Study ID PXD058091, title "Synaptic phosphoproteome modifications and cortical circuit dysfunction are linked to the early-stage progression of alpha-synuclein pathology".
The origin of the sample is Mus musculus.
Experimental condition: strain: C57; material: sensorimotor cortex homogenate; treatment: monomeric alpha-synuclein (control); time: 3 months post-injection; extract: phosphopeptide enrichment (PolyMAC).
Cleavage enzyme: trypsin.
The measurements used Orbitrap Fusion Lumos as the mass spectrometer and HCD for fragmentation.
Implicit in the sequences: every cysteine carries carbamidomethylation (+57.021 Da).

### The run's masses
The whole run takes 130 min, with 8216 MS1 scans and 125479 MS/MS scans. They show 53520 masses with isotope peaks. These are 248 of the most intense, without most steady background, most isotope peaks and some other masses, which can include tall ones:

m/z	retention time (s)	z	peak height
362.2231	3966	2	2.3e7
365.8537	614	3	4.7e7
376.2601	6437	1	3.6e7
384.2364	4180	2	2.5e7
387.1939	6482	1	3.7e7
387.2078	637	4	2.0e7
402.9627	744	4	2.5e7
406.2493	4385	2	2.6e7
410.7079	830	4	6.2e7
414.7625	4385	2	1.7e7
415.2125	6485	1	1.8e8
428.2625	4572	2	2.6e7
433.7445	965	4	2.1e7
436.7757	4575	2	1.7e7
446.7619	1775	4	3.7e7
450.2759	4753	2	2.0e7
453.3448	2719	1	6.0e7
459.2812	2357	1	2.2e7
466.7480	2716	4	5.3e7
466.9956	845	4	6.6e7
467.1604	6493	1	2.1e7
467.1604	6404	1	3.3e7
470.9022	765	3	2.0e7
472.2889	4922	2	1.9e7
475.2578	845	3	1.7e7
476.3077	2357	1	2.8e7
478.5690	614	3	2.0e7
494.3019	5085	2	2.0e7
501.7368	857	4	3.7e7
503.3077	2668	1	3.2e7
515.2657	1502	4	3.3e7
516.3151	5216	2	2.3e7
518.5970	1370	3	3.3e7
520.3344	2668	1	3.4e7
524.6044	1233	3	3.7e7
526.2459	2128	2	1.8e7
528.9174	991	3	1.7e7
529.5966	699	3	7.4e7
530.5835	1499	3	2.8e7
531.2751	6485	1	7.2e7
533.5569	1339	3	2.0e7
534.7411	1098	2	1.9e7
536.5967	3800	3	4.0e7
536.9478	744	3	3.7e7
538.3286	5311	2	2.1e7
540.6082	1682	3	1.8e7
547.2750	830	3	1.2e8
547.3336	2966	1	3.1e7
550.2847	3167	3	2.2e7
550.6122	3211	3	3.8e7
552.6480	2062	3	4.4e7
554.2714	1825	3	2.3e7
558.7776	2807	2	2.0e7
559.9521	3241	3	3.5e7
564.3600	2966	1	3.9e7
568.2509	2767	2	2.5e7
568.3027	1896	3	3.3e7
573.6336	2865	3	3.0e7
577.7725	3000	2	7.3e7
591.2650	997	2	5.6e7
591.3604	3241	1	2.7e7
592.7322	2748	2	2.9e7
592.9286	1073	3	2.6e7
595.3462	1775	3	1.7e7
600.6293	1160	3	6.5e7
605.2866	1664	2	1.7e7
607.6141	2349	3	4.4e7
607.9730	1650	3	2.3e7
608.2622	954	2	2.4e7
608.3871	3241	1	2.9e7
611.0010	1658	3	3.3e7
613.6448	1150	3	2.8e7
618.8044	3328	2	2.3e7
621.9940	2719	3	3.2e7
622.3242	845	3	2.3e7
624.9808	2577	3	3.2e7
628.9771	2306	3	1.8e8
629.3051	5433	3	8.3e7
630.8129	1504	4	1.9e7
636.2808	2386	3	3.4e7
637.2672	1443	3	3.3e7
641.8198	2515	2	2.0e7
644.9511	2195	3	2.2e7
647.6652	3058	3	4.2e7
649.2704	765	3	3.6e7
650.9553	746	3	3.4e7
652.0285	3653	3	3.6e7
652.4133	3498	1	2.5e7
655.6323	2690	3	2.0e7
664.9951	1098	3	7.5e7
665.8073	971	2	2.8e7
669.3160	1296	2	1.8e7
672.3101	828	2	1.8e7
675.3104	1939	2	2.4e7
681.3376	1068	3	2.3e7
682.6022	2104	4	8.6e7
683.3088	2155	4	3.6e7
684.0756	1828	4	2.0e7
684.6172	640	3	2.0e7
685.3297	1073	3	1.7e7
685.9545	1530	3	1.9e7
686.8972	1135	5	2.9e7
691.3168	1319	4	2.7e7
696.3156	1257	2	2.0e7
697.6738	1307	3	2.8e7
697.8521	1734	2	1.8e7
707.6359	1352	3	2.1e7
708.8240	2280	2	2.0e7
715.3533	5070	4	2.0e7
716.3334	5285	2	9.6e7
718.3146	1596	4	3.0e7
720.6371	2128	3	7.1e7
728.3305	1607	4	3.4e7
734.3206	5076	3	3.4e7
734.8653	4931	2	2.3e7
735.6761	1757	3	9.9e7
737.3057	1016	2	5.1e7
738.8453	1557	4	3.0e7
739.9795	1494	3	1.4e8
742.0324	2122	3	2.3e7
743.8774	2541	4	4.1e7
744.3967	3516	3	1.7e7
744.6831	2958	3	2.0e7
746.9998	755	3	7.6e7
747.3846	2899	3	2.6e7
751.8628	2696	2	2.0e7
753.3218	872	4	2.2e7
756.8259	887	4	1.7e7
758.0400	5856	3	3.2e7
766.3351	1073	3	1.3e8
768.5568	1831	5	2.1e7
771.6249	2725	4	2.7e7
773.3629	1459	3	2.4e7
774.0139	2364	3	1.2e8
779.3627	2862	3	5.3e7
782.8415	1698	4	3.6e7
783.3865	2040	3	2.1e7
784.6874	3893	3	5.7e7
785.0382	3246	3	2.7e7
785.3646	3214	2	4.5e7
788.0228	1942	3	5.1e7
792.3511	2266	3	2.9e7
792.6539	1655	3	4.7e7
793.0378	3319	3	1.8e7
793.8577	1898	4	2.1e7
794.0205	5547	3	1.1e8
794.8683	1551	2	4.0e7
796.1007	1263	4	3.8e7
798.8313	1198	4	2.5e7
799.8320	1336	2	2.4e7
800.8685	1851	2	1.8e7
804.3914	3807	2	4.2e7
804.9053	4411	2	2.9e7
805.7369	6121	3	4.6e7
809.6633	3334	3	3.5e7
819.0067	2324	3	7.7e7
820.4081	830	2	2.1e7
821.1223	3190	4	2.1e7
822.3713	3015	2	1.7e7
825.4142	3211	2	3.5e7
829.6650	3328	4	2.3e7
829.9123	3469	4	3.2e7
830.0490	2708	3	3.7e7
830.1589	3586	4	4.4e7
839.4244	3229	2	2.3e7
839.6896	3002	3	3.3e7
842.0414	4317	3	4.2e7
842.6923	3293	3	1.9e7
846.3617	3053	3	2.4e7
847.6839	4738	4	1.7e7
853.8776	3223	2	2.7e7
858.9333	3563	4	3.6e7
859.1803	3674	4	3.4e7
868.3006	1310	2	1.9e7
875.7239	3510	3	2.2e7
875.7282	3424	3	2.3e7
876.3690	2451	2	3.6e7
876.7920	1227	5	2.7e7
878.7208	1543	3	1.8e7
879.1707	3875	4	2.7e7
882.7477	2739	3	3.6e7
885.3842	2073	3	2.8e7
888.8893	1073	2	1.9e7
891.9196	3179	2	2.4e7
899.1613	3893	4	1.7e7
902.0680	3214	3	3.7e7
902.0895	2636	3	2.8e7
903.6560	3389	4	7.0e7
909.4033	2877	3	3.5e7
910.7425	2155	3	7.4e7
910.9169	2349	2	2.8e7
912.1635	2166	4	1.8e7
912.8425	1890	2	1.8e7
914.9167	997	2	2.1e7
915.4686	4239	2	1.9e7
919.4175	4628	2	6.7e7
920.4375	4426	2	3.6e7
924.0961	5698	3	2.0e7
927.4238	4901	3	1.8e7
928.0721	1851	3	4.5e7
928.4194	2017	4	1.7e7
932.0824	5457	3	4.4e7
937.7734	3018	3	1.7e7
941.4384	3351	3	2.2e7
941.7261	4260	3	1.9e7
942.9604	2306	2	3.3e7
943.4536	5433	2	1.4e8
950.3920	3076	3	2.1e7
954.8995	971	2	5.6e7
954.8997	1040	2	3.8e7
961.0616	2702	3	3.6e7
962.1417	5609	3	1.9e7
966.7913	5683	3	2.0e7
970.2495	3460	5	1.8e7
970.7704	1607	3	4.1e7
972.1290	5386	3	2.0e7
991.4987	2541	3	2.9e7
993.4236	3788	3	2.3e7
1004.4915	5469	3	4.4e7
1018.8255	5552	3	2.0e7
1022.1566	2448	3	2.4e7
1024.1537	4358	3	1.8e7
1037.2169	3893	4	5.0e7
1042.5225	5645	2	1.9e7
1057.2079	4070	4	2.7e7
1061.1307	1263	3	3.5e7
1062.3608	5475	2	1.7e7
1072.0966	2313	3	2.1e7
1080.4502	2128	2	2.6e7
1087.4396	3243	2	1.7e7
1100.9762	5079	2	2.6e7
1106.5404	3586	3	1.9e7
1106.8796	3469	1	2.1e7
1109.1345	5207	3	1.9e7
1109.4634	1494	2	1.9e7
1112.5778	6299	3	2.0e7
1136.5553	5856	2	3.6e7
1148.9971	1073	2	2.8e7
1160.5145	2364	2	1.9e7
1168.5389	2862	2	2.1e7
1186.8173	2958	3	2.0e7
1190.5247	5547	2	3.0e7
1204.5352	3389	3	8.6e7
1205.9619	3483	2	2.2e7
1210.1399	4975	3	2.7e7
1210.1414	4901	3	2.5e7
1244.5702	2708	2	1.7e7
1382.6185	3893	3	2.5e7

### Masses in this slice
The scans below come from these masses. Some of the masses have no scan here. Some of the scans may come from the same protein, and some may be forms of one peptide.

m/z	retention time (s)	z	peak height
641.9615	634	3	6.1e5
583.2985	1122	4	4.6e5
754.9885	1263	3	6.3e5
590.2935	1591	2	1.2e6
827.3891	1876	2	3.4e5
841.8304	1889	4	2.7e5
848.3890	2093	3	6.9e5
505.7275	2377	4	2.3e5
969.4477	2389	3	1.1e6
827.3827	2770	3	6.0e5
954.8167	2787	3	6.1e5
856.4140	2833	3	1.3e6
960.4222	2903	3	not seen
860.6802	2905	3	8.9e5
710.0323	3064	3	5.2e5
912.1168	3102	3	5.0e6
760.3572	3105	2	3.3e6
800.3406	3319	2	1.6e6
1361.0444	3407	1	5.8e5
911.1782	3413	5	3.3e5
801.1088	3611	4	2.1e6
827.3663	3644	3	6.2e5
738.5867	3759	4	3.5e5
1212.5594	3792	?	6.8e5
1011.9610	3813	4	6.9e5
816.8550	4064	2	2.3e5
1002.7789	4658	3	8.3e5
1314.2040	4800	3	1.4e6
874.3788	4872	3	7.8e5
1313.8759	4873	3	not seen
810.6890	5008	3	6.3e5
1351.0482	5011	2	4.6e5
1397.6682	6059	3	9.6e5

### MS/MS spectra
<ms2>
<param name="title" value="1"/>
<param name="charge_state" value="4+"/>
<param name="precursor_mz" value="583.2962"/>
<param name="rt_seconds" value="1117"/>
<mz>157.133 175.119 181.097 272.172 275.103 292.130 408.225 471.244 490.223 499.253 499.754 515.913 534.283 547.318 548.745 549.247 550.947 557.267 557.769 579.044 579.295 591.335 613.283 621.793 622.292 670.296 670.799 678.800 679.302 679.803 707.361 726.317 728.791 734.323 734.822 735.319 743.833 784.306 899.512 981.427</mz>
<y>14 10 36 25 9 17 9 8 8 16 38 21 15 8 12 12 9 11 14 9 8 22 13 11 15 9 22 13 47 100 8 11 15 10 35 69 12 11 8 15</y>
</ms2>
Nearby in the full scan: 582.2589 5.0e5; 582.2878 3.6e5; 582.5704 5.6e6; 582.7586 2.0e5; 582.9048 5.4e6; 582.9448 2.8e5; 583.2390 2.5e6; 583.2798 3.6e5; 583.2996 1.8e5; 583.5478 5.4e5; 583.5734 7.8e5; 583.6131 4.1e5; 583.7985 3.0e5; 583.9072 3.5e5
Sequence: EADSKPVSQKS[+79.9663]PPPAEKVEVK
Certainty: 30%
Alternatives: EADSKPVS[+79.9663]QKSPPPAEKVEVK 10%; EADS[+79.9663]KPVSQKSPPPAEKVEVK 10%; none of these 50%
Labelled peaks (first sequence): {"y10^2": 547.318, "p-NH3^4": 579.044, "p-NH3^4+i": 579.295, "y11-NH3^2": 622.292, "y8": 899.512}

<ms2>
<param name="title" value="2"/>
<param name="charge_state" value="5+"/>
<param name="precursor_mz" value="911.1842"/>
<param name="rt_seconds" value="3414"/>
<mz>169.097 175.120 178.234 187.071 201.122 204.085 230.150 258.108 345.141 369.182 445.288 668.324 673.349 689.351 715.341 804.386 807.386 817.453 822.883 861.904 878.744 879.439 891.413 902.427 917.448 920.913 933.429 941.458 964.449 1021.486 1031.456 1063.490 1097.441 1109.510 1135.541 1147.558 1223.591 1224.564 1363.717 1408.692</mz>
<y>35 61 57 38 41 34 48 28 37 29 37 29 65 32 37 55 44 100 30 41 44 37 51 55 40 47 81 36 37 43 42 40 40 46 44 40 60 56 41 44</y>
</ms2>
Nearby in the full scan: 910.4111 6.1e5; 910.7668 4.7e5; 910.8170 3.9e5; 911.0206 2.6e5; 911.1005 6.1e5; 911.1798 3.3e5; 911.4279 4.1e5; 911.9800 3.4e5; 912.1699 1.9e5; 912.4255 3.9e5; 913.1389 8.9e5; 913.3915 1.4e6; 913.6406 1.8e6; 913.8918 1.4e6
Sequence: no confident match

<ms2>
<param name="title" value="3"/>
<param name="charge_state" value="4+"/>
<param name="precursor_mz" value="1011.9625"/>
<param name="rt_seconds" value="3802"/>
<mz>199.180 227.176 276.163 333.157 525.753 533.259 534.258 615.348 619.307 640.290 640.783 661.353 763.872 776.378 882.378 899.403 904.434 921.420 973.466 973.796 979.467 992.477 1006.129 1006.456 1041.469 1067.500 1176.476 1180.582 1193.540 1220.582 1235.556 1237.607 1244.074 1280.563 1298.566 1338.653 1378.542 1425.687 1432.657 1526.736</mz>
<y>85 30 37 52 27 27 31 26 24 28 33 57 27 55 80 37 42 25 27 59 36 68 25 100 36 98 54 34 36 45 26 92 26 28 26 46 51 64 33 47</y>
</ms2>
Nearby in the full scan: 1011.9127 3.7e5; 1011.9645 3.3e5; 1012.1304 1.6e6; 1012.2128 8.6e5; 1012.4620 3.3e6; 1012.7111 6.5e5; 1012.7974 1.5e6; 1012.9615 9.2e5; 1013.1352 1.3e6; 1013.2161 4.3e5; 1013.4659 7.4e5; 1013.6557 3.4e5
Sequence: IISANGCKVDNSSLTGESEPQTRS[+79.9663]PDFTNENPLETR via the M+1 peak
Certainty: 50%
Alternatives: IISANGCKVDNSSLTGESEPQT[+79.9663]RSPDFTNENPLETR via the M+1 peak 10%; none of these 40%
Labelled peaks (first sequence): {"a2": 199.180, "b2": 227.176, "y2": 276.163, "y5": 615.348, "y17-H3PO4^2": 992.477, "y17^2": 1041.469, "y21-H3PO4^2": 1193.540, "y10": 1220.582, "y22-H3PO4^2": 1244.074, "y12": 1432.657}

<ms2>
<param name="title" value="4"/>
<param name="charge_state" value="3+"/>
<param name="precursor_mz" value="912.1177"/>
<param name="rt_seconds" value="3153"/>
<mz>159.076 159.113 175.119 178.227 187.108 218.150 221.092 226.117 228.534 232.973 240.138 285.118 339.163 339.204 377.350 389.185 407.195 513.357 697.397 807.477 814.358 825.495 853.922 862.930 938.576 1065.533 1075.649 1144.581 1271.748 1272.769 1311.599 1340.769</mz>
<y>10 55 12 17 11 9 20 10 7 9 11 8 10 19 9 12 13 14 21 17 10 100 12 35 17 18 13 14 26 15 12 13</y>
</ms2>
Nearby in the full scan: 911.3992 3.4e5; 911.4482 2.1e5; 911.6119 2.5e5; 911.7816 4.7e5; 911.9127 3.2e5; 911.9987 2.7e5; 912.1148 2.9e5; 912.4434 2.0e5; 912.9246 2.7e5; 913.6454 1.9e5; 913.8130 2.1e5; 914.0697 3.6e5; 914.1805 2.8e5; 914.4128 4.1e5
Sequence: SVYGVTDETQSQS[+79.9663]PVHIPSQPIRK via the M+1 peak
Certainty: 70%
Alternatives: SVYGVTDETQS[+79.9663]QSPVHIPSQPIRK via the M+1 peak 10%; SVYGVTDET[+79.9663]QSQSPVHIPSQPIRK via the M+1 peak 5%; none of these 15%
Labelled peaks (first sequence): {"a2": 159.113, "b2": 187.108, "internal YG": 221.092, "internal QPI": 339.204, "b4-H2O": 389.185, "b4": 407.195, "y4": 513.357, "y7-H2O": 807.477, "y7": 825.495, "y8": 938.576, "y19-H3PO4^2": 1065.533, "y9": 1075.649, "y11": 1271.748, "y12-H3PO4": 1340.769}

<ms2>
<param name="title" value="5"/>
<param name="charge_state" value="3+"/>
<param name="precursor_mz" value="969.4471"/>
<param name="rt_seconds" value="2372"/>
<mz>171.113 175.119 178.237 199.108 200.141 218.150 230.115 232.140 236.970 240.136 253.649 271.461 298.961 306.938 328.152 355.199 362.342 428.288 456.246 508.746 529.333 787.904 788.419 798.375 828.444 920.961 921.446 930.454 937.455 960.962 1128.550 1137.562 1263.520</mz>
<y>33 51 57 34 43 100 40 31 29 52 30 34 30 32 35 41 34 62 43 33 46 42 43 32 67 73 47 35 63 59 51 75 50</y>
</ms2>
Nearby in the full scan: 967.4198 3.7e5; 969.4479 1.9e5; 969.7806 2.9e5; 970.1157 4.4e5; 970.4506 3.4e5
Sequence: TPEKLDNTPAS[+79.9663]PPRS[+79.9663]PTEPSDTPIAK
Certainty: 50%
Alternatives: TPEKLDNT[+79.9663]PASPPRS[+79.9663]PTEPSDTPIAK 15%; TPEKLDNTPAS[+79.9663]PPRSPT[+79.9663]EPSDTPIAK 10%; none of these 25%
Labelled peaks (first sequence): {"a2": 171.113, "b2": 199.108, "y2-H2O": 200.141, "y2": 218.150, "b3": 328.152, "internal PEK": 355.199, "y4": 428.288, "b4": 456.246, "y5": 529.333, "y8": 828.444}

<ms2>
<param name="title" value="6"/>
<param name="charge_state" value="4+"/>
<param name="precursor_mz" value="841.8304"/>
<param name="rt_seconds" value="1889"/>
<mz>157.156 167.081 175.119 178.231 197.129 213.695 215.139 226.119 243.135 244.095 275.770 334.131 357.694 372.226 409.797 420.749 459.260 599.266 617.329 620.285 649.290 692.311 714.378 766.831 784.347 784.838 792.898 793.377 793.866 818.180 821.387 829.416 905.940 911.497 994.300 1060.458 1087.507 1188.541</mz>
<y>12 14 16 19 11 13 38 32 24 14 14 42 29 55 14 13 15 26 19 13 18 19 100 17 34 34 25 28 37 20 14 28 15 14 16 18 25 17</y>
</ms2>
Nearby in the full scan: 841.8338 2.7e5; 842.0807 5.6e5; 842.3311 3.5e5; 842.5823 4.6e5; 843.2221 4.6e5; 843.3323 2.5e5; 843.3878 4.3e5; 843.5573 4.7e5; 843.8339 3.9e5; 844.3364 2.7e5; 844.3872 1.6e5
Sequence: ELVGDTGS[+79.9663]QEGDNEQPS[+79.9663]GSETEEDPSASPQK
Certainty: 25%
Alternatives: ELVGDT[+79.9663]GSQEGDNEQPS[+79.9663]GSETEEDPSASPQK 15%; ELVGDTGSQEGDNEQPS[+79.9663]GS[+79.9663]ETEEDPSASPQK 15%; ELVGDTGS[+79.9663]QEGDNEQPSGS[+79.9663]ETEEDPSASPQK 15%; none of these 30%
Labelled peaks (first sequence): {"a2": 215.139, "b2": 243.135, "y7^2": 357.694, "y3": 372.226, "y4": 459.260, "y6": 617.329, "y7": 714.378, "y8": 829.416, "y10": 1087.507, "y11": 1188.541}

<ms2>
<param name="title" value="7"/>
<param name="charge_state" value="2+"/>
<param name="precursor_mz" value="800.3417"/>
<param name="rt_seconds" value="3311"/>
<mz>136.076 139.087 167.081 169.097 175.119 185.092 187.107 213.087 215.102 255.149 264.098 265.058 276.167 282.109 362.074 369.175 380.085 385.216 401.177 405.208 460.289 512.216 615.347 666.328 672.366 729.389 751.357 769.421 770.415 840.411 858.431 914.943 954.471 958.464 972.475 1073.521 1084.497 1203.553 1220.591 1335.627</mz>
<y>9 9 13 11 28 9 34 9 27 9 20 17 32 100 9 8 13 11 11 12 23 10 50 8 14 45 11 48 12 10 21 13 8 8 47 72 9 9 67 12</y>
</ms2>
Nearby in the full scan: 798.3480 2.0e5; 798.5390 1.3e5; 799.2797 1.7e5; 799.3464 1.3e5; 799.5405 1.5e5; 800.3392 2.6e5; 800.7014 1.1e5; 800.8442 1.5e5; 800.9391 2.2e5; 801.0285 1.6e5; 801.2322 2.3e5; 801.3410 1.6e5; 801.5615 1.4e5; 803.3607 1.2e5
Sequence: S[+79.9663]PDFTNENPLETR
Certainty: 99%
Labelled peaks: {"b2-H3PO4": 167.081, "y1": 175.119, "internal PD-CO": 185.092, "internal PD": 213.087, "b2": 265.058, "y2": 276.167, "b3-H3PO4": 282.109, "b3-H2O": 362.074, "b3": 380.085, "y3": 405.208, "y5": 615.347, "y6": 729.389, "y7": 858.431, "y8-H2O": 954.471, "y8": 972.475, "y9": 1073.521, "y10-NH3": 1203.553, "y10": 1220.591, "y11": 1335.627}

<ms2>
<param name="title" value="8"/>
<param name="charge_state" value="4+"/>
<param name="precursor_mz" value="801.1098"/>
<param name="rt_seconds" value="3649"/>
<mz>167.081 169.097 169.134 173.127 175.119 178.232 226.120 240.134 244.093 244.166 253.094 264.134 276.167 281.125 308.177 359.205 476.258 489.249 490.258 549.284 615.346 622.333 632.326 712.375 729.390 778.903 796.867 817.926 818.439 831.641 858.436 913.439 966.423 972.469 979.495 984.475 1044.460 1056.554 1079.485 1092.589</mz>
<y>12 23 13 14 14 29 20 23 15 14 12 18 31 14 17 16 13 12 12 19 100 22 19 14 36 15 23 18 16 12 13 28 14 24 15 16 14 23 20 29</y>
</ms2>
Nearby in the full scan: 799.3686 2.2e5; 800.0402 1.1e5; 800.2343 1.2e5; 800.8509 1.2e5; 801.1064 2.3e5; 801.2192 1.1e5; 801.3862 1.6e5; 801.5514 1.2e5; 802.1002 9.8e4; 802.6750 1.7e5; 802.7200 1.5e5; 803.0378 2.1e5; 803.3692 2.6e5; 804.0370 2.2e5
Sequence: VDNSSLTGESEPQTRS[+79.9663]PDFTNENPLETR via the M+1 peak
Certainty: 25%
Alternatives: VDNS[+79.9663]SLTGESEPQTRSPDFTNENPLETR via the M+1 peak 10%; VDNSS[+79.9663]LTGESEPQTRSPDFTNENPLETR via the M+1 peak 10%; VDNSSLTGES[+79.9663]EPQTRSPDFTNENPLETR via the M+1 peak 5%; none of these 50%
Labelled peaks (first sequence): {"y1": 175.119, "y2": 276.167, "y5^2": 308.177, "y5": 615.346, "y6": 729.390, "y7": 858.436, "y8": 972.469}

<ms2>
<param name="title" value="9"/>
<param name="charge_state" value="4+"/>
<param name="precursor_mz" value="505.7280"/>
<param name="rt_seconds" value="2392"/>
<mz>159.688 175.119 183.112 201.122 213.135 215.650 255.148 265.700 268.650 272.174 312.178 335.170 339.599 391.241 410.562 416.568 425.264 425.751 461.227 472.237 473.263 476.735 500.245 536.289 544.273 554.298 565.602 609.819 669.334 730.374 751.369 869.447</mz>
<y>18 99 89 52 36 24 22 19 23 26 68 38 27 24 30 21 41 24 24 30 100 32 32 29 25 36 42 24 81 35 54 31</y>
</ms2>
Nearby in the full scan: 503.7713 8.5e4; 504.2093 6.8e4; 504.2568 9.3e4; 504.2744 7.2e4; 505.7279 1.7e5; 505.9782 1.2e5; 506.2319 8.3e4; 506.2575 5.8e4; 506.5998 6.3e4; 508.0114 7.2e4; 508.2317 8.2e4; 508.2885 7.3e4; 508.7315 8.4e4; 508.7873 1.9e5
Sequence: EVS[+79.9663]M[+15.9949]DDHKLSLDELHR
Certainty: 60%
Alternatives: EVSM[+15.9949]DDHKLS[+79.9663]LDELHR 30%
Labelled peaks (first sequence): {"y1": 175.119, "a2": 201.122, "y3^2": 213.135, "y4-H2O^2": 268.650, "y2": 312.178, "y5^2": 335.170, "y10^3": 416.568, "y3": 425.264, "y4-H2O": 536.289, "y4": 554.298, "y5": 669.334, "y12-H2O^2": 730.374, "y7": 869.447}

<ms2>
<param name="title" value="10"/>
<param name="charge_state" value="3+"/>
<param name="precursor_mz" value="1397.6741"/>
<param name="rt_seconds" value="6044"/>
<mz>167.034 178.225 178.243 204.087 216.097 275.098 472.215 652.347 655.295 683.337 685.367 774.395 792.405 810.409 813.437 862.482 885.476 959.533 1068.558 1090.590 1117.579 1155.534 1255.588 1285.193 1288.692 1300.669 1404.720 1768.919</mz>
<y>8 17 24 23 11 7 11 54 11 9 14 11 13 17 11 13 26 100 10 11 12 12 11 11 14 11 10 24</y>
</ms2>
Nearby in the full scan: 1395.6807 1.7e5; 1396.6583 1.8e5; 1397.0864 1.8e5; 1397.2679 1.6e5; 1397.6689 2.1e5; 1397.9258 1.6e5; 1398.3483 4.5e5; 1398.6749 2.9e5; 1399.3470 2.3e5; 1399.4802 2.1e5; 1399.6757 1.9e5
Sequence: SQQQKPEEEAVSSSQS[+79.9663]PTATEIPGPLGSGLMPPLPFFNK
Certainty: 30%
Alternatives: SQQQKPEEEAVS[+79.9663]SSQSPTATEIPGPLGSGLMPPLPFFNK 10%; SQQQKPEEEAVSS[+79.9663]SQSPTATEIPGPLGSGLMPPLPFFNK 5%; SQQQKPEEEAVSSS[+79.9663]QSPTATEIPGPLGSGLMPPLPFFNK 5%; none of these 50%
Labelled peaks (first sequence): {"b2": 216.097, "b4": 472.215, "y5": 652.347, "internal PEEEAV": 655.295, "y7": 862.482, "y8": 959.533, "y9": 1090.590, "b10": 1155.534, "y13": 1404.720, "y17": 1768.919}

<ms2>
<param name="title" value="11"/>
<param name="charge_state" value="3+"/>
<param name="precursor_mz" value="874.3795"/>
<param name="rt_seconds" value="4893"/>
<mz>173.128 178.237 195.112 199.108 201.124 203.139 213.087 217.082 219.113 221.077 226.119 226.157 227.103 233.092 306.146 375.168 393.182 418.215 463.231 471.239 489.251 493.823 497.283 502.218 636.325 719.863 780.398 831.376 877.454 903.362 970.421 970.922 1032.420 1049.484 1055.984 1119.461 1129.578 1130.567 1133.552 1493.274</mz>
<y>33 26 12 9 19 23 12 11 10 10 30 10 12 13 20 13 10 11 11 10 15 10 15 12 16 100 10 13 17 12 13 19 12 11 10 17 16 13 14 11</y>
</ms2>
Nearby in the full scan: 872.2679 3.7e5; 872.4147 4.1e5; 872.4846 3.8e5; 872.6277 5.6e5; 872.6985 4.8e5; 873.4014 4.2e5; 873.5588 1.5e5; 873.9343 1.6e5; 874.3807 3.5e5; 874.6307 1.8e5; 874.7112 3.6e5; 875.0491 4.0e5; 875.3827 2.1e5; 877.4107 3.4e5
Sequence: DKEETEGNESSEATS[+79.9663]PVNAIYSLA
Certainty: 40%
Alternatives: DKEETEGNESS[+79.9663]EATSPVNAIYSLA 5%; DKEETEGNESSEAT[+79.9663]SPVNAIYSLA 5%; DKEETEGNESSEATSPVNAIY[+79.9663]SLA 5%; none of these 45%
Labelled peaks (first sequence): {"y2": 203.139, "b2-H2O": 226.119, "b2-NH3": 227.103, "b4": 502.218, "b8": 903.362, "b9": 1032.420, "b10": 1119.461}

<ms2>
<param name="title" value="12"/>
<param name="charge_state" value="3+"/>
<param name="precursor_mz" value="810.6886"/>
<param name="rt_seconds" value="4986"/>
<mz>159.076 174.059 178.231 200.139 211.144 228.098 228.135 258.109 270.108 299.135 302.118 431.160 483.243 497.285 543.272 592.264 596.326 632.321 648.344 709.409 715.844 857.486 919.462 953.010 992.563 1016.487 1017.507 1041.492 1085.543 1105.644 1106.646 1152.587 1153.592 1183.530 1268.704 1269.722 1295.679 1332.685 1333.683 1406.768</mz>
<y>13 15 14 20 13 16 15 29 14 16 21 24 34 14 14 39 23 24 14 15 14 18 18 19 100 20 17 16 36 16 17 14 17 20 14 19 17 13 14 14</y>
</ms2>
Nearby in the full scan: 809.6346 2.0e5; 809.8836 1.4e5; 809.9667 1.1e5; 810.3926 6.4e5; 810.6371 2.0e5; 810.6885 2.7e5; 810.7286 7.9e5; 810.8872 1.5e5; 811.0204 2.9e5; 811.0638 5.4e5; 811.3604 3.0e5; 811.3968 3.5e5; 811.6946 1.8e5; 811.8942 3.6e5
Sequence: [+42.0106]-MQEMNLLPT[+79.9663]PES[+79.9663]PVTRQEK
Certainty: 90%
Labelled peaks: {"b1": 174.059, "b2": 302.118, "b3": 431.160, "y12-H3PO4^2": 715.844, "y7": 857.486, "y10-H3PO4": 1152.587, "y10-H3PO4+i": 1153.592}

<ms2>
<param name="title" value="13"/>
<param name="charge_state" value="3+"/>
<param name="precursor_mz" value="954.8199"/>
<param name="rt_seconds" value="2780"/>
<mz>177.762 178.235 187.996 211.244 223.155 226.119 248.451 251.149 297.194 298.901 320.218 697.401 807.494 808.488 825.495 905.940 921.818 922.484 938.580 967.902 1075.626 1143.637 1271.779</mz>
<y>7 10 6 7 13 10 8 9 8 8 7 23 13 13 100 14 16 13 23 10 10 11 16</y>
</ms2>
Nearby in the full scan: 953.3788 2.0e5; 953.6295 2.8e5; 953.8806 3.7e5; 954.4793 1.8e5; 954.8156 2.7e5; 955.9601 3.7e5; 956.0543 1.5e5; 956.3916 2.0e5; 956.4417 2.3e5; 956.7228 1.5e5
Sequence: KSVYGVTDETQSQS[+79.9663]PVHIPSQPIRK via the M+1 peak
Certainty: 35%
Alternatives: KS[+79.9663]VYGVTDETQSQSPVHIPSQPIRK via the M+1 peak 5%; KSVYGVTDETQS[+79.9663]QSPVHIPSQPIRK via the M+1 peak 5%; none of these 55%
Labelled peaks (first sequence): {"internal HI-CO": 223.155, "internal QP": 226.119, "internal HI": 251.149, "b3-H2O": 297.194, "y7-H2O": 807.494, "y7": 825.495, "p-H3PO4^3": 921.818, "y8": 938.580, "y9": 1075.626, "y11": 1271.779}

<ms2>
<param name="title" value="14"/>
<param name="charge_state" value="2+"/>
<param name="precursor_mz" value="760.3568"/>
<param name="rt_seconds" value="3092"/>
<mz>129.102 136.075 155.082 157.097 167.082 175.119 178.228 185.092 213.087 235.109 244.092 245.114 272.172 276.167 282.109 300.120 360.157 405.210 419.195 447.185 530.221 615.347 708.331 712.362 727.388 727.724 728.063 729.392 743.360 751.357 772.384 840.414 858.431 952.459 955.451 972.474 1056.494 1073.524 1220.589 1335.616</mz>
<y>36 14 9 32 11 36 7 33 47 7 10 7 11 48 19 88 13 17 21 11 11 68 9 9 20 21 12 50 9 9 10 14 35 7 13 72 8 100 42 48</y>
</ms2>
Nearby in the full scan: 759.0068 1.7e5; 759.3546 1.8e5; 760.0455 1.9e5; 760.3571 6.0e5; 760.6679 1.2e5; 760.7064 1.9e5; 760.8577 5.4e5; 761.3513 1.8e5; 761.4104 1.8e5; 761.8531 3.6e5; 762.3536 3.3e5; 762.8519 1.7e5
Compared with scan 7, the neutral mass is about 79.97 Da lighter. The peaks in common include scan 7's y3, y5, y6, y7, y8, y9, y10 and y11. Moved by the same mass: that scan's b2 to 185.092, b3 to 300.120.
Sequence: SPDFTNENPLETR
Certainty: 99%
Labelled peaks: {"a2": 157.097, "b2-H2O": 167.082, "y1": 175.119, "b2": 185.092, "internal PD": 213.087, "internal NE": 244.092, "y2": 276.167, "b3-H2O": 282.109, "b3": 300.120, "internal PDF": 360.157, "y3": 405.210, "a4": 419.195, "b4": 447.185, "b5-H2O": 530.221, "y5": 615.347, "y12-NH3^2": 708.331, "y6-NH3": 712.362, "y6": 729.392, "p-H2O^2": 751.357, "y7-H2O": 840.414, "y7": 858.431, "y8-NH3": 955.451, "y8": 972.474, "y9-NH3": 1056.494, "y9": 1073.524, "y10": 1220.589, "y11": 1335.616}

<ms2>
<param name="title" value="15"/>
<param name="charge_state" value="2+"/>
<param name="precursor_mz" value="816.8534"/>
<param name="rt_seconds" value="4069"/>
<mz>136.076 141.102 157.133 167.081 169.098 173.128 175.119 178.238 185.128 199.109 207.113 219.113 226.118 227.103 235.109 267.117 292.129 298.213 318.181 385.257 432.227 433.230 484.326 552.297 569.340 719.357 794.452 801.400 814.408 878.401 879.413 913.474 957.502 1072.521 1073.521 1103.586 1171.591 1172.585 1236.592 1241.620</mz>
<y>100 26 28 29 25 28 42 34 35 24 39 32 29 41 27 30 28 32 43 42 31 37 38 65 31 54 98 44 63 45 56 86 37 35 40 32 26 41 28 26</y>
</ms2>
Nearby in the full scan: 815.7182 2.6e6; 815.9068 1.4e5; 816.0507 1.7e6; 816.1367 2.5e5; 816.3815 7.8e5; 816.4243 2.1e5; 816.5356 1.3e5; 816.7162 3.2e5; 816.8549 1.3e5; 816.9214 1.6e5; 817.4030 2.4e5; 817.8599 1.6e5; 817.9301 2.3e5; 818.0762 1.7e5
Sequence: MYS[+79.9663]VDGVSDDVPIR
Certainty: 70%
Alternatives: MY[+79.9663]SVDGVSDDVPIR 25%
Labelled peaks (first sequence): {"Y immonium": 136.076, "y1": 175.119, "a2": 267.117, "y3": 385.257, "y4": 484.326, "y7": 801.400, "y9": 957.502, "y10": 1072.521, "y10+i": 1073.521, "y11": 1171.591}

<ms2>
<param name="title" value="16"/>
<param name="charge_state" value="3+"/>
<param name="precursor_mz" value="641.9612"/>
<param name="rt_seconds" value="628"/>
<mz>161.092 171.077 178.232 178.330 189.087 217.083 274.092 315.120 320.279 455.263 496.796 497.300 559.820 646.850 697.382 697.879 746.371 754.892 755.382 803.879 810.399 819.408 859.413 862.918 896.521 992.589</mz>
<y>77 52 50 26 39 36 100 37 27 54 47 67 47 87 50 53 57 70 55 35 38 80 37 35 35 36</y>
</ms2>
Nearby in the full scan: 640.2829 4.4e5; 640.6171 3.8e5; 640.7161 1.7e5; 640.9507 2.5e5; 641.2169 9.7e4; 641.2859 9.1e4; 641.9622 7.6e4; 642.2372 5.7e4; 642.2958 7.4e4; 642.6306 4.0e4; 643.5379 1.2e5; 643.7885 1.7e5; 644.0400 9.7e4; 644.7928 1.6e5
Sequence: TSEDTSSGS[+79.9663]PPKKSPGGPK
Certainty: 85%
Alternatives: none of these 15%
Labelled peaks: {"a2": 161.092, "b2-H2O": 171.077, "b2": 189.087, "internal SE": 217.083, "y5": 455.263, "y10^2": 496.796, "y12-H3PO4^2": 559.820, "y14-H3PO4^2": 646.850, "y15-H3PO4^2": 697.382, "y15-H3PO4^2+i": 697.879, "y15^2": 746.371, "y16-H3PO4^2": 754.892, "y16^2": 803.879, "y17-H3PO4^2": 819.408, "y18-H3PO4^2": 862.918, "y10": 992.589}

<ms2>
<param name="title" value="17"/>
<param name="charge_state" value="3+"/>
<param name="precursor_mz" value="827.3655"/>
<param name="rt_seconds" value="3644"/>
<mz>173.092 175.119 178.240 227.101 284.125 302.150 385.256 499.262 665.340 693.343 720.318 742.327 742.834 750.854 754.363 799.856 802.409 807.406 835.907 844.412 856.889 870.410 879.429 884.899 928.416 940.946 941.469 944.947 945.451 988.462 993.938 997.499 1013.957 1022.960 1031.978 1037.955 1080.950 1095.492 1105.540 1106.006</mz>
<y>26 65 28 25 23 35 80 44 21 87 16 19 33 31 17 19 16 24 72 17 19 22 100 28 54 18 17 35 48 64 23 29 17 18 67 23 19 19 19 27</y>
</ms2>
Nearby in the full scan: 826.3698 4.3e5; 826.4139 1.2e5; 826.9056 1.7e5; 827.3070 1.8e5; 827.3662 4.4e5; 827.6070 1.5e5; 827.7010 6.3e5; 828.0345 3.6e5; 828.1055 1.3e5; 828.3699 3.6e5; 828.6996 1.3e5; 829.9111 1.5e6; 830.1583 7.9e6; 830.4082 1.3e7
Sequence: ATFSSMSGLDSVSDSGEGRGS[+79.9663]PLR
Certainty: 80%
Alternatives: ATFSSMSGLDSVSDS[+79.9663]GEGRGSPLR 15%
Labelled peaks (first sequence): {"b2": 173.092, "y1": 175.119, "b3-H2O": 302.150, "y3": 385.256, "y10-H3PO4^2": 499.262, "y14-H3PO4^2": 693.343, "y14^2": 742.327, "y14^2+i": 742.834, "y15-H3PO4^2": 750.854, "y15^2": 799.856, "y16-H3PO4^2": 807.406, "y17-H3PO4^2": 835.907, "y18-H3PO4^2": 879.429, "y17^2": 884.899, "y18^2": 928.416, "y19-H3PO4^2": 944.947, "y19-H3PO4^2+i": 945.451, "y20-H3PO4^2": 988.462, "y19^2": 993.938, "y21-H3PO4^2": 1031.978, "y21^2": 1080.950, "y10": 1095.492}

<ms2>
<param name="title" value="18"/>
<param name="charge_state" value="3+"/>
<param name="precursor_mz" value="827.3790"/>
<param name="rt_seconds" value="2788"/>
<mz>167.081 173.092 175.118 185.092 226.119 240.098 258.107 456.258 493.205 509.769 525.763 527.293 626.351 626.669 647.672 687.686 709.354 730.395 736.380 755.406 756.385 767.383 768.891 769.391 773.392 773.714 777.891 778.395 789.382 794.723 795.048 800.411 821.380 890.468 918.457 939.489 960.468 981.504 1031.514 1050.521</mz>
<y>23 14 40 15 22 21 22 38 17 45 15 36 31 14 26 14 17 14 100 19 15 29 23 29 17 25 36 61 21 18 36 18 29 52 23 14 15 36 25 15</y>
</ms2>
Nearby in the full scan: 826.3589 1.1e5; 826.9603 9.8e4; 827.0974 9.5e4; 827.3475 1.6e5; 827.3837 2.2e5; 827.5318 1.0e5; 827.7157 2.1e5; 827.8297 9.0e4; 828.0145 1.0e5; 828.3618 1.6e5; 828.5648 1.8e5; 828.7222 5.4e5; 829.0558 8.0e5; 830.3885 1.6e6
Sequence: EQDS[+79.9663]PPM[+15.9949]KPGALDAIREETGSR
Certainty: 60%
Alternatives: none of these 40%
Labelled peaks: {"y1": 175.118, "internal PGA": 226.119, "b2-H2O": 240.098, "b2": 258.107, "internal DAIR": 456.258, "y9^2": 509.769, "y14^2": 736.380, "p-H3PO4^3": 794.723, "y15^2": 800.411, "p-H2O^3": 821.380}

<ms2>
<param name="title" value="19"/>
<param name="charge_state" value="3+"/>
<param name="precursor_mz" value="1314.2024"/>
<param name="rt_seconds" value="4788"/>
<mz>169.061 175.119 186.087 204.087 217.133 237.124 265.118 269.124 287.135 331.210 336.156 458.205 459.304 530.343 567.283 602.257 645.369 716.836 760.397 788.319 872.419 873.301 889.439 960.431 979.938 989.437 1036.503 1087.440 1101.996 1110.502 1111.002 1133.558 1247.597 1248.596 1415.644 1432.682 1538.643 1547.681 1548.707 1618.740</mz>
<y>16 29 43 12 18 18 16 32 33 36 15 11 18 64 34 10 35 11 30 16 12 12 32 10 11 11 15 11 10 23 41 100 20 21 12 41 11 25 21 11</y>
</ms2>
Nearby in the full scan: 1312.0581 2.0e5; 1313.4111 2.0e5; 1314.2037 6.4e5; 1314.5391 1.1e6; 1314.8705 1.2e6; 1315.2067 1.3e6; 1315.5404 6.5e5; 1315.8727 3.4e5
Sequence: GQTYAT[+79.9663]EWSDDESGNPFGGNEAN[+0.9840]GGANPFEDDAKGVR
Certainty: 90%
Labelled peaks: {"b2-NH3": 169.061, "y1": 175.119, "b2": 186.087, "internal TY-CO": 237.124, "internal TY": 265.118, "b3-H2O": 269.124, "b3": 287.135, "y3": 331.210, "internal TYA": 336.156, "y4": 459.304, "y5": 530.343, "y10^2": 567.283, "internal PFGGNE": 602.257, "y6": 645.369, "y14^2": 716.836, "y7": 760.397, "y8-NH3": 872.419, "y8": 889.439, "y20-NH3^2": 979.938, "y9": 1036.503, "y22-NH3^2": 1101.996, "y22^2": 1110.502, "y22^2+i": 1111.002, "y10": 1133.558, "y11": 1247.597, "y11+i": 1248.596, "y14-NH3": 1415.644, "y14": 1432.682, "y16": 1618.740}

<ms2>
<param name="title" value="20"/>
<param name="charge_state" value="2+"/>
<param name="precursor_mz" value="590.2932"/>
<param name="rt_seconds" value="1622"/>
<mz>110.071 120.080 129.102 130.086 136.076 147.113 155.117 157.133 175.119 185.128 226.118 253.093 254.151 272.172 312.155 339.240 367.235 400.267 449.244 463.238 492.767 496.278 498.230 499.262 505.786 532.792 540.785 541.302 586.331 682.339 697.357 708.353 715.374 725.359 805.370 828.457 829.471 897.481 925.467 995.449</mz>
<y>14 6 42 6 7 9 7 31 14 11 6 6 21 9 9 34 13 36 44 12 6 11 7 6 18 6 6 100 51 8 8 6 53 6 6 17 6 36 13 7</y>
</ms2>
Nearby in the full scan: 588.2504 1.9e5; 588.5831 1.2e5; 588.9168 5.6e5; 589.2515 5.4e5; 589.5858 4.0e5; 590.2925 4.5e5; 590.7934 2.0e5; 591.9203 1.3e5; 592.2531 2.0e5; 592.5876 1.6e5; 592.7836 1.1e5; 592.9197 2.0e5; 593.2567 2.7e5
Sequence: AIS[+79.9663]LEGEPRK
Certainty: 99%
Labelled peaks: {"y1-H2O": 129.102, "y1-NH3": 130.086, "y1": 147.113, "a2": 157.133, "b2": 185.128, "b3-H3PO4": 254.151, "b4-H3PO4": 367.235, "y3": 400.267, "y8-H3PO4^2": 449.244, "b5-H3PO4": 496.278, "y8^2": 498.230, "y9-H3PO4^2": 505.786, "p-H3PO4^2": 541.302, "y5": 586.331, "b7-H3PO4": 682.339, "y6-H2O": 697.357, "y6": 715.374, "y7": 828.457, "y8-H3PO4": 897.481, "y8": 995.449}

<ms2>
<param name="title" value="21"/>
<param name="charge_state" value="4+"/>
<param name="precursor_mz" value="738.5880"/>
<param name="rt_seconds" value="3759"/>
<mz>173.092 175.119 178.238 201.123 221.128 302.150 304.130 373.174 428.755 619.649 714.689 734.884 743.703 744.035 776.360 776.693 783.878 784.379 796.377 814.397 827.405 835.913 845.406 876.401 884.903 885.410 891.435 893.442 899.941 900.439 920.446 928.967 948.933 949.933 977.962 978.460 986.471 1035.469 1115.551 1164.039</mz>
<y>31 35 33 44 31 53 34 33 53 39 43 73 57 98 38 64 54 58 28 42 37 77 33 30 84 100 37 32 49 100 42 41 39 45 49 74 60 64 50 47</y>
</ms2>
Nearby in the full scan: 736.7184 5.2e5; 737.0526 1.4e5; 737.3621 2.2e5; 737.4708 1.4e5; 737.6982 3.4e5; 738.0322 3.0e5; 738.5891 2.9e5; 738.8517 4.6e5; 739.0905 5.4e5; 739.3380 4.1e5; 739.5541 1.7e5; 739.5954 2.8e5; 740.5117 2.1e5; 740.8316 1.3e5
Sequence: ATFSSMSGLDSVSDSGEGRGS[+79.9663]PLREVSR
Certainty: 55%
Alternatives: ATFSSMSGLDSVSDS[+79.9663]GEGRGSPLREVSR 30%
Labelled peaks (first sequence): {"b2": 173.092, "y1": 175.119, "b3-H2O": 302.150, "internal SGLD": 373.174, "y7^2": 428.755, "y14-H3PO4^2": 734.884, "y22^3": 776.360, "y22^3+i": 776.693, "y14^2": 783.878, "y14^2+i": 784.379, "y16-H3PO4^2": 835.913, "y16-NH3^2": 876.401, "y16^2": 884.903, "y16^2+i": 885.410, "y18-H3PO4^2": 928.967, "y18^2": 977.962, "y18^2+i": 978.460, "y19-H3PO4^2": 986.471, "y19^2": 1035.469, "y22^2": 1164.039}

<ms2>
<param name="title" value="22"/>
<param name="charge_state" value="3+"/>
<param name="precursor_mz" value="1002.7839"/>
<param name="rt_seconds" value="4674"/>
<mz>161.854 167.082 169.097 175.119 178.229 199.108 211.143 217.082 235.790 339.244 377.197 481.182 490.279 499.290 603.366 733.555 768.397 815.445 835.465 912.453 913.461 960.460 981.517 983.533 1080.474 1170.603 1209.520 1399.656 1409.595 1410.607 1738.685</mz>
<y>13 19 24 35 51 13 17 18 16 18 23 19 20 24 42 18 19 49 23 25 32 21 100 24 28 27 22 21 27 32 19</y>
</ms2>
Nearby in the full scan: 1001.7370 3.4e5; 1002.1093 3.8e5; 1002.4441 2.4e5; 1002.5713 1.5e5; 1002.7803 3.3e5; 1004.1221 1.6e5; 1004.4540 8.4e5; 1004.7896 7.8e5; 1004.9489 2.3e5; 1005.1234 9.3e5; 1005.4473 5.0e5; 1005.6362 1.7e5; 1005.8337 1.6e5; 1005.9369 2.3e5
Sequence: DMPHPLAGSSSEEAVGGDSTPS[+79.9663]PDLLMAR via the M+2 peak
Certainty: 90%
Labelled peaks: {"y1": 175.119, "internal TP": 199.108, "internal PL": 211.143, "internal SE": 217.082, "y3": 377.197, "b4": 481.182, "y4": 490.279, "y5": 603.366, "y7": 815.445, "y9-H3PO4": 981.517, "b11": 1080.474, "b12": 1209.520, "b14": 1409.595, "b14+i": 1410.607}

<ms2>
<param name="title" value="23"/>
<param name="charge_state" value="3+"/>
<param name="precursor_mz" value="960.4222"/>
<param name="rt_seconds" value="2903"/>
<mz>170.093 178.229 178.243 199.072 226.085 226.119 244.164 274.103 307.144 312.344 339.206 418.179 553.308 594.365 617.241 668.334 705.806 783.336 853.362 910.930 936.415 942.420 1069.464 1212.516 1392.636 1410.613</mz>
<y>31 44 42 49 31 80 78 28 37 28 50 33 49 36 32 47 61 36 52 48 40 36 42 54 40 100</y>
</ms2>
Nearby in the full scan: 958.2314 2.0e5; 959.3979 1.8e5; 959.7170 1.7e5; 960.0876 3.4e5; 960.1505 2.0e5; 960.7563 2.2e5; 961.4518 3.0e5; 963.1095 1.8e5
Sequence: QSYGESPQLLS[+79.9663]PTPTEGDQDDRSYK via the M+1 peak
Certainty: 30%
Alternatives: QSYGES[+79.9663]PQLLSPTPTEGDQDDRSYK via the M+1 peak 15%; QSYGESPQLLSPT[+79.9663]PTEGDQDDRSYK via the M+1 peak 10%; none of these 45%
Labelled peaks (first sequence): {"b2-NH3": 199.072, "internal GES": 274.103, "y4": 553.308, "y5": 668.334, "y12^2": 705.806, "y10": 1212.516, "y12": 1410.613}

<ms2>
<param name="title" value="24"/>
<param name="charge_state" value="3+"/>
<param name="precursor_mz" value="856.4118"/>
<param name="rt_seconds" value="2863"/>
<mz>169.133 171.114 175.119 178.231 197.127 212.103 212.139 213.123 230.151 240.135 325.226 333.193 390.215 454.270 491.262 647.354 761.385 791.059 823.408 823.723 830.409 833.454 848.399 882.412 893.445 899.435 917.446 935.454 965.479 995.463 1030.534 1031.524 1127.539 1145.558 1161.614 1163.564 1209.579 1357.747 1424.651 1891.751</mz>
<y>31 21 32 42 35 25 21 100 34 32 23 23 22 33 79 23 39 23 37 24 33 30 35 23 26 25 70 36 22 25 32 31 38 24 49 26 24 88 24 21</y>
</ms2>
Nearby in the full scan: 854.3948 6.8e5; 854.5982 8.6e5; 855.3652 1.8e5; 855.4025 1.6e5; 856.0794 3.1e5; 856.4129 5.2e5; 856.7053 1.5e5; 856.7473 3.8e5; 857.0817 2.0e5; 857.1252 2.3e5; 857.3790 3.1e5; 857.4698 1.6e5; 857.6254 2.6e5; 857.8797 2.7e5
Sequence: KTPVKEPNSENVDISS[+79.9663]GGGVTGWK via the M+1 peak
Certainty: 70%
Alternatives: KTPVKEPNSENVDIS[+79.9663]SGGGVTGWK via the M+1 peak 10%; KTPVKEPNS[+79.9663]ENVDISSGGGVTGWK via the M+1 peak 5%; none of these 15%
Labelled peaks (first sequence): {"b2-H2O": 212.139, "b2-NH3": 213.123, "b2": 230.151, "internal PVK": 325.226, "y2": 333.193, "y3": 390.215, "internal PVKE": 454.270, "y4": 491.262, "y6": 647.354, "y10-H3PO4": 917.446, "y11-H3PO4": 1030.534, "y12-H3PO4": 1145.558}

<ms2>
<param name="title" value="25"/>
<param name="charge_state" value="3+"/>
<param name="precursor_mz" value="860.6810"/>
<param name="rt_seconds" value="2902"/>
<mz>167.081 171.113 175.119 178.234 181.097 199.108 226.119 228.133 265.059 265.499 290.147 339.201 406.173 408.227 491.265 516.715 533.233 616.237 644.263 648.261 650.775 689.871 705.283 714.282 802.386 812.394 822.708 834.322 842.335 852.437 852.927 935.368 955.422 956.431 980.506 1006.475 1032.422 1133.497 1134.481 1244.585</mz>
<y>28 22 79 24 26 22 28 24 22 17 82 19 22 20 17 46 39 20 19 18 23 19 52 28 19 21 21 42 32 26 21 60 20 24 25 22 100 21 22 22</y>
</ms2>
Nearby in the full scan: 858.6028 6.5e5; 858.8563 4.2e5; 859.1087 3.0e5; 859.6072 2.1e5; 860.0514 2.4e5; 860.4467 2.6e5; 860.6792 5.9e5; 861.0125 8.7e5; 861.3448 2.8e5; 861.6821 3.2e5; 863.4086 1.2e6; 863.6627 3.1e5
Sequence: QSYGES[+79.9663]PQLLS[+79.9663]PTPTEGDQDDR
Certainty: 55%
Alternatives: QS[+79.9663]YGESPQLLS[+79.9663]PTPTEGDQDDR 10%; QS[+79.9663]YGES[+79.9663]PQLLSPTPTEGDQDDR 5%; none of these 30%
Labelled peaks (first sequence): {"internal PT-CO": 171.113, "y1": 175.119, "internal PT-H2O": 181.097, "internal PT": 199.108, "internal PQ": 226.119, "internal S[+79.9663]P": 265.059, "y2": 290.147, "internal PQL": 339.201, "y9^2": 516.715, "y4": 533.233, "y5": 648.261, "y6": 705.283, "y7": 834.322, "y8": 935.368, "y9": 1032.422}

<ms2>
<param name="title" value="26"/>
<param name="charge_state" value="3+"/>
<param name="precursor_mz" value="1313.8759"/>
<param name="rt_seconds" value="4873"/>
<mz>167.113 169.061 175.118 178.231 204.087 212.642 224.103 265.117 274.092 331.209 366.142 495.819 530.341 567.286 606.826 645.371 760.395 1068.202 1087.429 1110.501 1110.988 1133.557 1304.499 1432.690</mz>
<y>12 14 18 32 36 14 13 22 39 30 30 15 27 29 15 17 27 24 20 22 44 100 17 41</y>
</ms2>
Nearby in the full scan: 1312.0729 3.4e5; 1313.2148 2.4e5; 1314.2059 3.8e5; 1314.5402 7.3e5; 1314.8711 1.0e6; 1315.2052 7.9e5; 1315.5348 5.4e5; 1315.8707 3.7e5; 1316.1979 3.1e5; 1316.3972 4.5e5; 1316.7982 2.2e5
Sequence: GQTYATEWSDDES[+79.9663]GNPFGGNEANGGANPFEDDAKGVR
Certainty: 15%
Alternatives: GQTYATEWS[+79.9663]DDESGNPFGGNEANGGANPFEDDAKGVR 15%; GQT[+79.9663]YATEWSDDESGNPFGGNEANGGANPFEDDAKGVR 15%; GQTYAT[+79.9663]EWSDDESGNPFGGNEANGGANPFEDDAKGVR 10%; none of these 45%
Labelled peaks (first sequence): {"b2-NH3": 169.061, "y1": 175.118, "internal TY": 265.117, "y3": 331.209, "y5": 530.341, "y10^2": 567.286, "y6": 645.371, "y7": 760.395, "y10": 1133.557, "y14": 1432.690}

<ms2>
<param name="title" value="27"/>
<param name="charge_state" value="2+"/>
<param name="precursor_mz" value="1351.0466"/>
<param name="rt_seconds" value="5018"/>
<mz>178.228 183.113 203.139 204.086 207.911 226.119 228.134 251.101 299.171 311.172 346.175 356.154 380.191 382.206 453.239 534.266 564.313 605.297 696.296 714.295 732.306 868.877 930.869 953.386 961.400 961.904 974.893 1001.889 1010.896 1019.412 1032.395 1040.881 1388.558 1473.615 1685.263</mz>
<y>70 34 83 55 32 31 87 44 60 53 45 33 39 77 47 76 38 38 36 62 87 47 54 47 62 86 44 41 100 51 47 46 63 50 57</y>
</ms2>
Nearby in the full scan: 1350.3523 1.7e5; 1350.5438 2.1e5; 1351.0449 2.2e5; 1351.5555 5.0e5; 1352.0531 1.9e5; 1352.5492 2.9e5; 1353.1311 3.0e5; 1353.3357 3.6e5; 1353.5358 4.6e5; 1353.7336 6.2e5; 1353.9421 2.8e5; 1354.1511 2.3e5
Sequence: DKEETEGNESS[+79.9663]EATS[+79.9663]PVNAIYSLA
Certainty: 35%
Alternatives: DKEETEGNES[+79.9663]SEATS[+79.9663]PVNAIYSLA 35%; DKEETEGNESSEAT[+79.9663]S[+79.9663]PVNAIYSLA 10%; none of these 20%
Labelled peaks (first sequence): {"y2": 203.139, "b2-H2O": 226.119, "internal NAI": 299.171, "internal PVN": 311.172, "internal PVNA": 382.206, "y4": 453.239, "b6-H2O": 714.295, "b6": 732.306, "b19-H3PO4^2": 1019.412, "b9": 1032.395, "b13-H3PO4": 1388.558}

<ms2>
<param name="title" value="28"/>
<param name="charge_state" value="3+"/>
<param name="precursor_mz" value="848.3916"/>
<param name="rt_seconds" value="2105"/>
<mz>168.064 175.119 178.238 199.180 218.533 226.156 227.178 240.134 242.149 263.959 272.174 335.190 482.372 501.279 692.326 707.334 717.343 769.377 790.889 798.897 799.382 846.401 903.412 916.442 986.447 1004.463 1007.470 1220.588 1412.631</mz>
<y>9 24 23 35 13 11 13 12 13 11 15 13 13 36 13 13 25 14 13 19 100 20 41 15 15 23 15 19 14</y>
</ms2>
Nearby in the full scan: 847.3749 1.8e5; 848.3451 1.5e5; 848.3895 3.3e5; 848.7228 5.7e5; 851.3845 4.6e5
Sequence: IISANGCKVDNSS[+79.9663]LTGESEPQTR
Certainty: 35%
Alternatives: IISANGCKVDNS[+79.9663]SLTGESEPQTR 30%; IIS[+79.9663]ANGCKVDNSSLTGESEPQTR 25%
Labelled peaks (first sequence): {"y1": 175.119, "a2": 199.180, "b2": 227.178, "y4": 501.279, "y6": 717.343, "y7": 846.401, "y8": 903.412, "y9-H2O": 986.447, "y9": 1004.463}

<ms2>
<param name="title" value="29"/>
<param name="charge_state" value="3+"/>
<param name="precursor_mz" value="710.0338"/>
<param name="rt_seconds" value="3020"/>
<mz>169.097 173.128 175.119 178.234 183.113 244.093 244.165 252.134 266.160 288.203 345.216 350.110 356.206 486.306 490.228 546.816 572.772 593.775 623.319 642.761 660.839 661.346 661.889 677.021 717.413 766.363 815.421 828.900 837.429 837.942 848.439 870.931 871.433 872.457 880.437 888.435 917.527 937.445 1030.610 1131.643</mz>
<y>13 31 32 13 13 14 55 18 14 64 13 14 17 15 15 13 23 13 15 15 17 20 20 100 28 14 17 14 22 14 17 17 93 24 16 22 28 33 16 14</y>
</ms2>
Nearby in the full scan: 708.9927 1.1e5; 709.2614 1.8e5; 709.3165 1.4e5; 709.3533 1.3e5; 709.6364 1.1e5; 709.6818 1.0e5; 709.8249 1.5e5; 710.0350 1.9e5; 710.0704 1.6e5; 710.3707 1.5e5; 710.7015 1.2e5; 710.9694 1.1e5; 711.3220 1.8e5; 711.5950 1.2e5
Sequence: KHS[+79.9663]PQHTTTLSLSTLATPK
Certainty: 75%
Alternatives: KHSPQHT[+79.9663]TTLSLSTLATPK 10%; none of these 15%
Labelled peaks (first sequence): {"y2": 244.165, "b2": 266.160, "y3": 345.216, "y7": 717.413, "y9": 917.527, "y10": 1030.610, "y11": 1131.643}

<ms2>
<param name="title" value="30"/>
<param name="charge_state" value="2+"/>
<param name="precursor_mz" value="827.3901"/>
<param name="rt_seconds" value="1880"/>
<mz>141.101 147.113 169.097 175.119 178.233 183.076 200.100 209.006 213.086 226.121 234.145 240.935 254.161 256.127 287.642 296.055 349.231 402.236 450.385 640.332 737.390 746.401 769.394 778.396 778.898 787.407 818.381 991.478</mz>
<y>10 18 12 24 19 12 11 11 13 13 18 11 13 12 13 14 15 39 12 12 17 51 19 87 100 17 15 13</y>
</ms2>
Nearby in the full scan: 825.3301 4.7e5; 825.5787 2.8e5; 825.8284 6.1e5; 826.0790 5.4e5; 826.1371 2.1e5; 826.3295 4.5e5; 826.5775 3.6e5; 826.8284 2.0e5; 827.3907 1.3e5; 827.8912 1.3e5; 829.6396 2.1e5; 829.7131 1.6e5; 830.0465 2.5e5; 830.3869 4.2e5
Sequence: RPISADS[+79.9663]AIM[+15.9949]NPASK
Certainty: 80%
Alternatives: RPIS[+79.9663]ADSAIM[+15.9949]NPASK 10%
Labelled peaks (first sequence): {"y1": 147.113, "y2": 234.145, "b2": 254.161, "internal PAS": 256.127, "b3-H2O": 349.231, "y4": 402.236, "p-H3PO4^2": 778.396, "p-H3PO4^2+i": 778.898, "p-H2O^2": 818.381}

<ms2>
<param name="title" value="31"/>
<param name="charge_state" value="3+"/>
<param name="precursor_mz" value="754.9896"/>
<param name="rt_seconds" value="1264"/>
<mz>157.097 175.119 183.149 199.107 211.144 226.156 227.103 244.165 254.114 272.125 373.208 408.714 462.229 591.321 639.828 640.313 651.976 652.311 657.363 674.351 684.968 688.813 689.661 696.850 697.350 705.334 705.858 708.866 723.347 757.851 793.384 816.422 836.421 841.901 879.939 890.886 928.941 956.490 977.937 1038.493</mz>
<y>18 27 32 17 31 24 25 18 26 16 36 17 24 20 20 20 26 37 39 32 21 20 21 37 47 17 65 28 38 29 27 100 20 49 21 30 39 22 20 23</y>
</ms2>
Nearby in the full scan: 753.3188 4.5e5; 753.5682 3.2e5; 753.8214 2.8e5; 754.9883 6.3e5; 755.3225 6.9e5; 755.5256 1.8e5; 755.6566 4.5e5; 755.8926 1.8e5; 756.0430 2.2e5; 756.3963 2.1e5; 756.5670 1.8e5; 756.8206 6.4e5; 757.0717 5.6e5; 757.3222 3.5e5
Sequence: LPSSPAS[+79.9663]PS[+79.9663]PKGT[+79.9663]PEKASER
Certainty: 80%
Alternatives: none of these 20%
Labelled peaks: {"y1": 175.119, "a2": 183.149, "b2": 211.144, "internal PSS-H2O": 254.114, "internal PSS": 272.125, "y7^2": 408.714, "y4": 462.229, "y11-H3PO4^2": 591.321, "y11^2": 640.313, "y13-H3PO4^2": 723.347, "y7": 816.422, "y16-H3PO4^2": 890.886, "y9-H3PO4": 956.490}

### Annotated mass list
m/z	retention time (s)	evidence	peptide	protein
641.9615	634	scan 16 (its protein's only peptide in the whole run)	TSEDTSSGS[+79.9663]PPKKSPGGPK	Api5 (rests on one peptide)
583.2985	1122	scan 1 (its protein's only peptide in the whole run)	EADSKPVSQKS[+79.9663]PPPAEKVEVK (only a guess)	Bag3, if the peptide is right (rests on one peptide)
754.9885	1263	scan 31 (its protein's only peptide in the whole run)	LPSSPAS[+79.9663]PS[+79.9663]PKGT[+79.9663]PEKASER (uncertain)	Epb41l1, if the peptide is right (rests on one peptide)
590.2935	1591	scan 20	AIS[+79.9663]LEGEPRK	Dlg2
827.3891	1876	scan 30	RPISADS[+79.9663]AIM[+15.9949]NPASK (site uncertain)	Cltc
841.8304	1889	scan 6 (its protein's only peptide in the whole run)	ELVGDTGS[+79.9663]QEGDNEQPS[+79.9663]GSETEEDPSASPQK (only a guess)	Smim13, if the peptide is right (rests on one peptide)
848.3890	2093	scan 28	IISANGCKVDNSS[+79.9663]LTGESEPQTR (site uncertain)	Atp1a1
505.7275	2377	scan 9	EVS[+79.9663]M[+15.9949]DDHKLSLDELHR (site uncertain)	Atp1a1
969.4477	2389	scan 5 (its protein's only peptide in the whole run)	TPEKLDNTPAS[+79.9663]PPRS[+79.9663]PTEPSDTPIAK (uncertain)	Tacc2, if the peptide is right (rests on one peptide)
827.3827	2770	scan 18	EQDS[+79.9663]PPM[+15.9949]KPGALDAIREETGSR (uncertain)	Rtn1, if the peptide is right
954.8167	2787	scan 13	KSVYGVTDETQSQS[+79.9663]PVHIPSQPIRK via the M+1 peak (only a guess)	Rgs6, if the peptide is right
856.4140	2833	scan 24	KTPVKEPNSENVDISS[+79.9663]GGGVTGWK via the M+1 peak (site uncertain)	Rab10
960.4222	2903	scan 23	QSYGESPQLLS[+79.9663]PTPTEGDQDDRSYK via the M+1 peak (only a guess)	Ablim2 (or a close relative), if the peptide is right
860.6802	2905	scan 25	QSYGES[+79.9663]PQLLS[+79.9663]PTPTEGDQDDR (uncertain)	Ablim2 (or a close relative), if the peptide is right
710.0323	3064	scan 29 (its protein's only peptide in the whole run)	KHS[+79.9663]PQHTTTLSLSTLATPK (uncertain)	Efnb2, if the peptide is right (rests on one peptide)
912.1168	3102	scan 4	SVYGVTDETQSQS[+79.9663]PVHIPSQPIRK via the M+1 peak (site uncertain)	Rgs6
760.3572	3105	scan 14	SPDFTNENPLETR	Atp1a1
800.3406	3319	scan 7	S[+79.9663]PDFTNENPLETR	Atp1a1
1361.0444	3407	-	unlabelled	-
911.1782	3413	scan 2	unlabelled	-
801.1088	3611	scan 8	VDNSSLTGESEPQTRS[+79.9663]PDFTNENPLETR via the M+1 peak (only a guess)	Atp1a1, if the peptide is right
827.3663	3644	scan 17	ATFSSMSGLDSVSDSGEGRGS[+79.9663]PLR (site uncertain)	Lmo7
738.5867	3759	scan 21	ATFSSMSGLDSVSDSGEGRGS[+79.9663]PLREVSR (site uncertain)	Lmo7
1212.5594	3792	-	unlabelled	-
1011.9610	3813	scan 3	IISANGCKVDNSSLTGESEPQTRS[+79.9663]PDFTNENPLETR via the M+1 peak (uncertain)	Atp1a1, if the peptide is right
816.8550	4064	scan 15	MYS[+79.9663]VDGVSDDVPIR (site uncertain)	Nsmf
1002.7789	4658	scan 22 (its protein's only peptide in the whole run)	DMPHPLAGSSSEEAVGGDSTPS[+79.9663]PDLLMAR via the M+2 peak	Snx30 (rests on one peptide)
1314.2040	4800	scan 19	GQTYAT[+79.9663]EWSDDESGNPFGGNEAN[+0.9840]GGANPFEDDAKGVR	Pacsin1
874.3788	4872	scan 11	DKEETEGNESSEATS[+79.9663]PVNAIYSLA (only a guess)	Nfasc, if the peptide is right
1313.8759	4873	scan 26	GQTYATEWSDDES[+79.9663]GNPFGGNEANGGANPFEDDAKGVR (only a guess)	Pacsin1, if the peptide is right
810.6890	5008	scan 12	[+42.0106]-MQEMNLLPT[+79.9663]PES[+79.9663]PVTRQEK	Psmc3
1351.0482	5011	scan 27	DKEETEGNESS[+79.9663]EATS[+79.9663]PVNAIYSLA (only a guess)	Nfasc, if the peptide is right
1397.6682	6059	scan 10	SQQQKPEEEAVSSSQS[+79.9663]PTATEIPGPLGSGLMPPLPFFNK (only a guess)	Rtn1, if the peptide is right

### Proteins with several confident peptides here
- Scans 7, 9, 14 and 28: 3 peptides of Sodium/potassium-transporting ATPase subunit alpha-1 (Atp1a1, Q8VDN2). These scans cover residues 38-53 and 205-240 of its 1023 residues. Scans 3 and 8 may belong here too.
- Scans 17 and 21: 2 peptides of LIM domain only 7 (Lmo7, A0AAQ4VMW3). These scans cover residues 1000-1027 of its 1713 residues.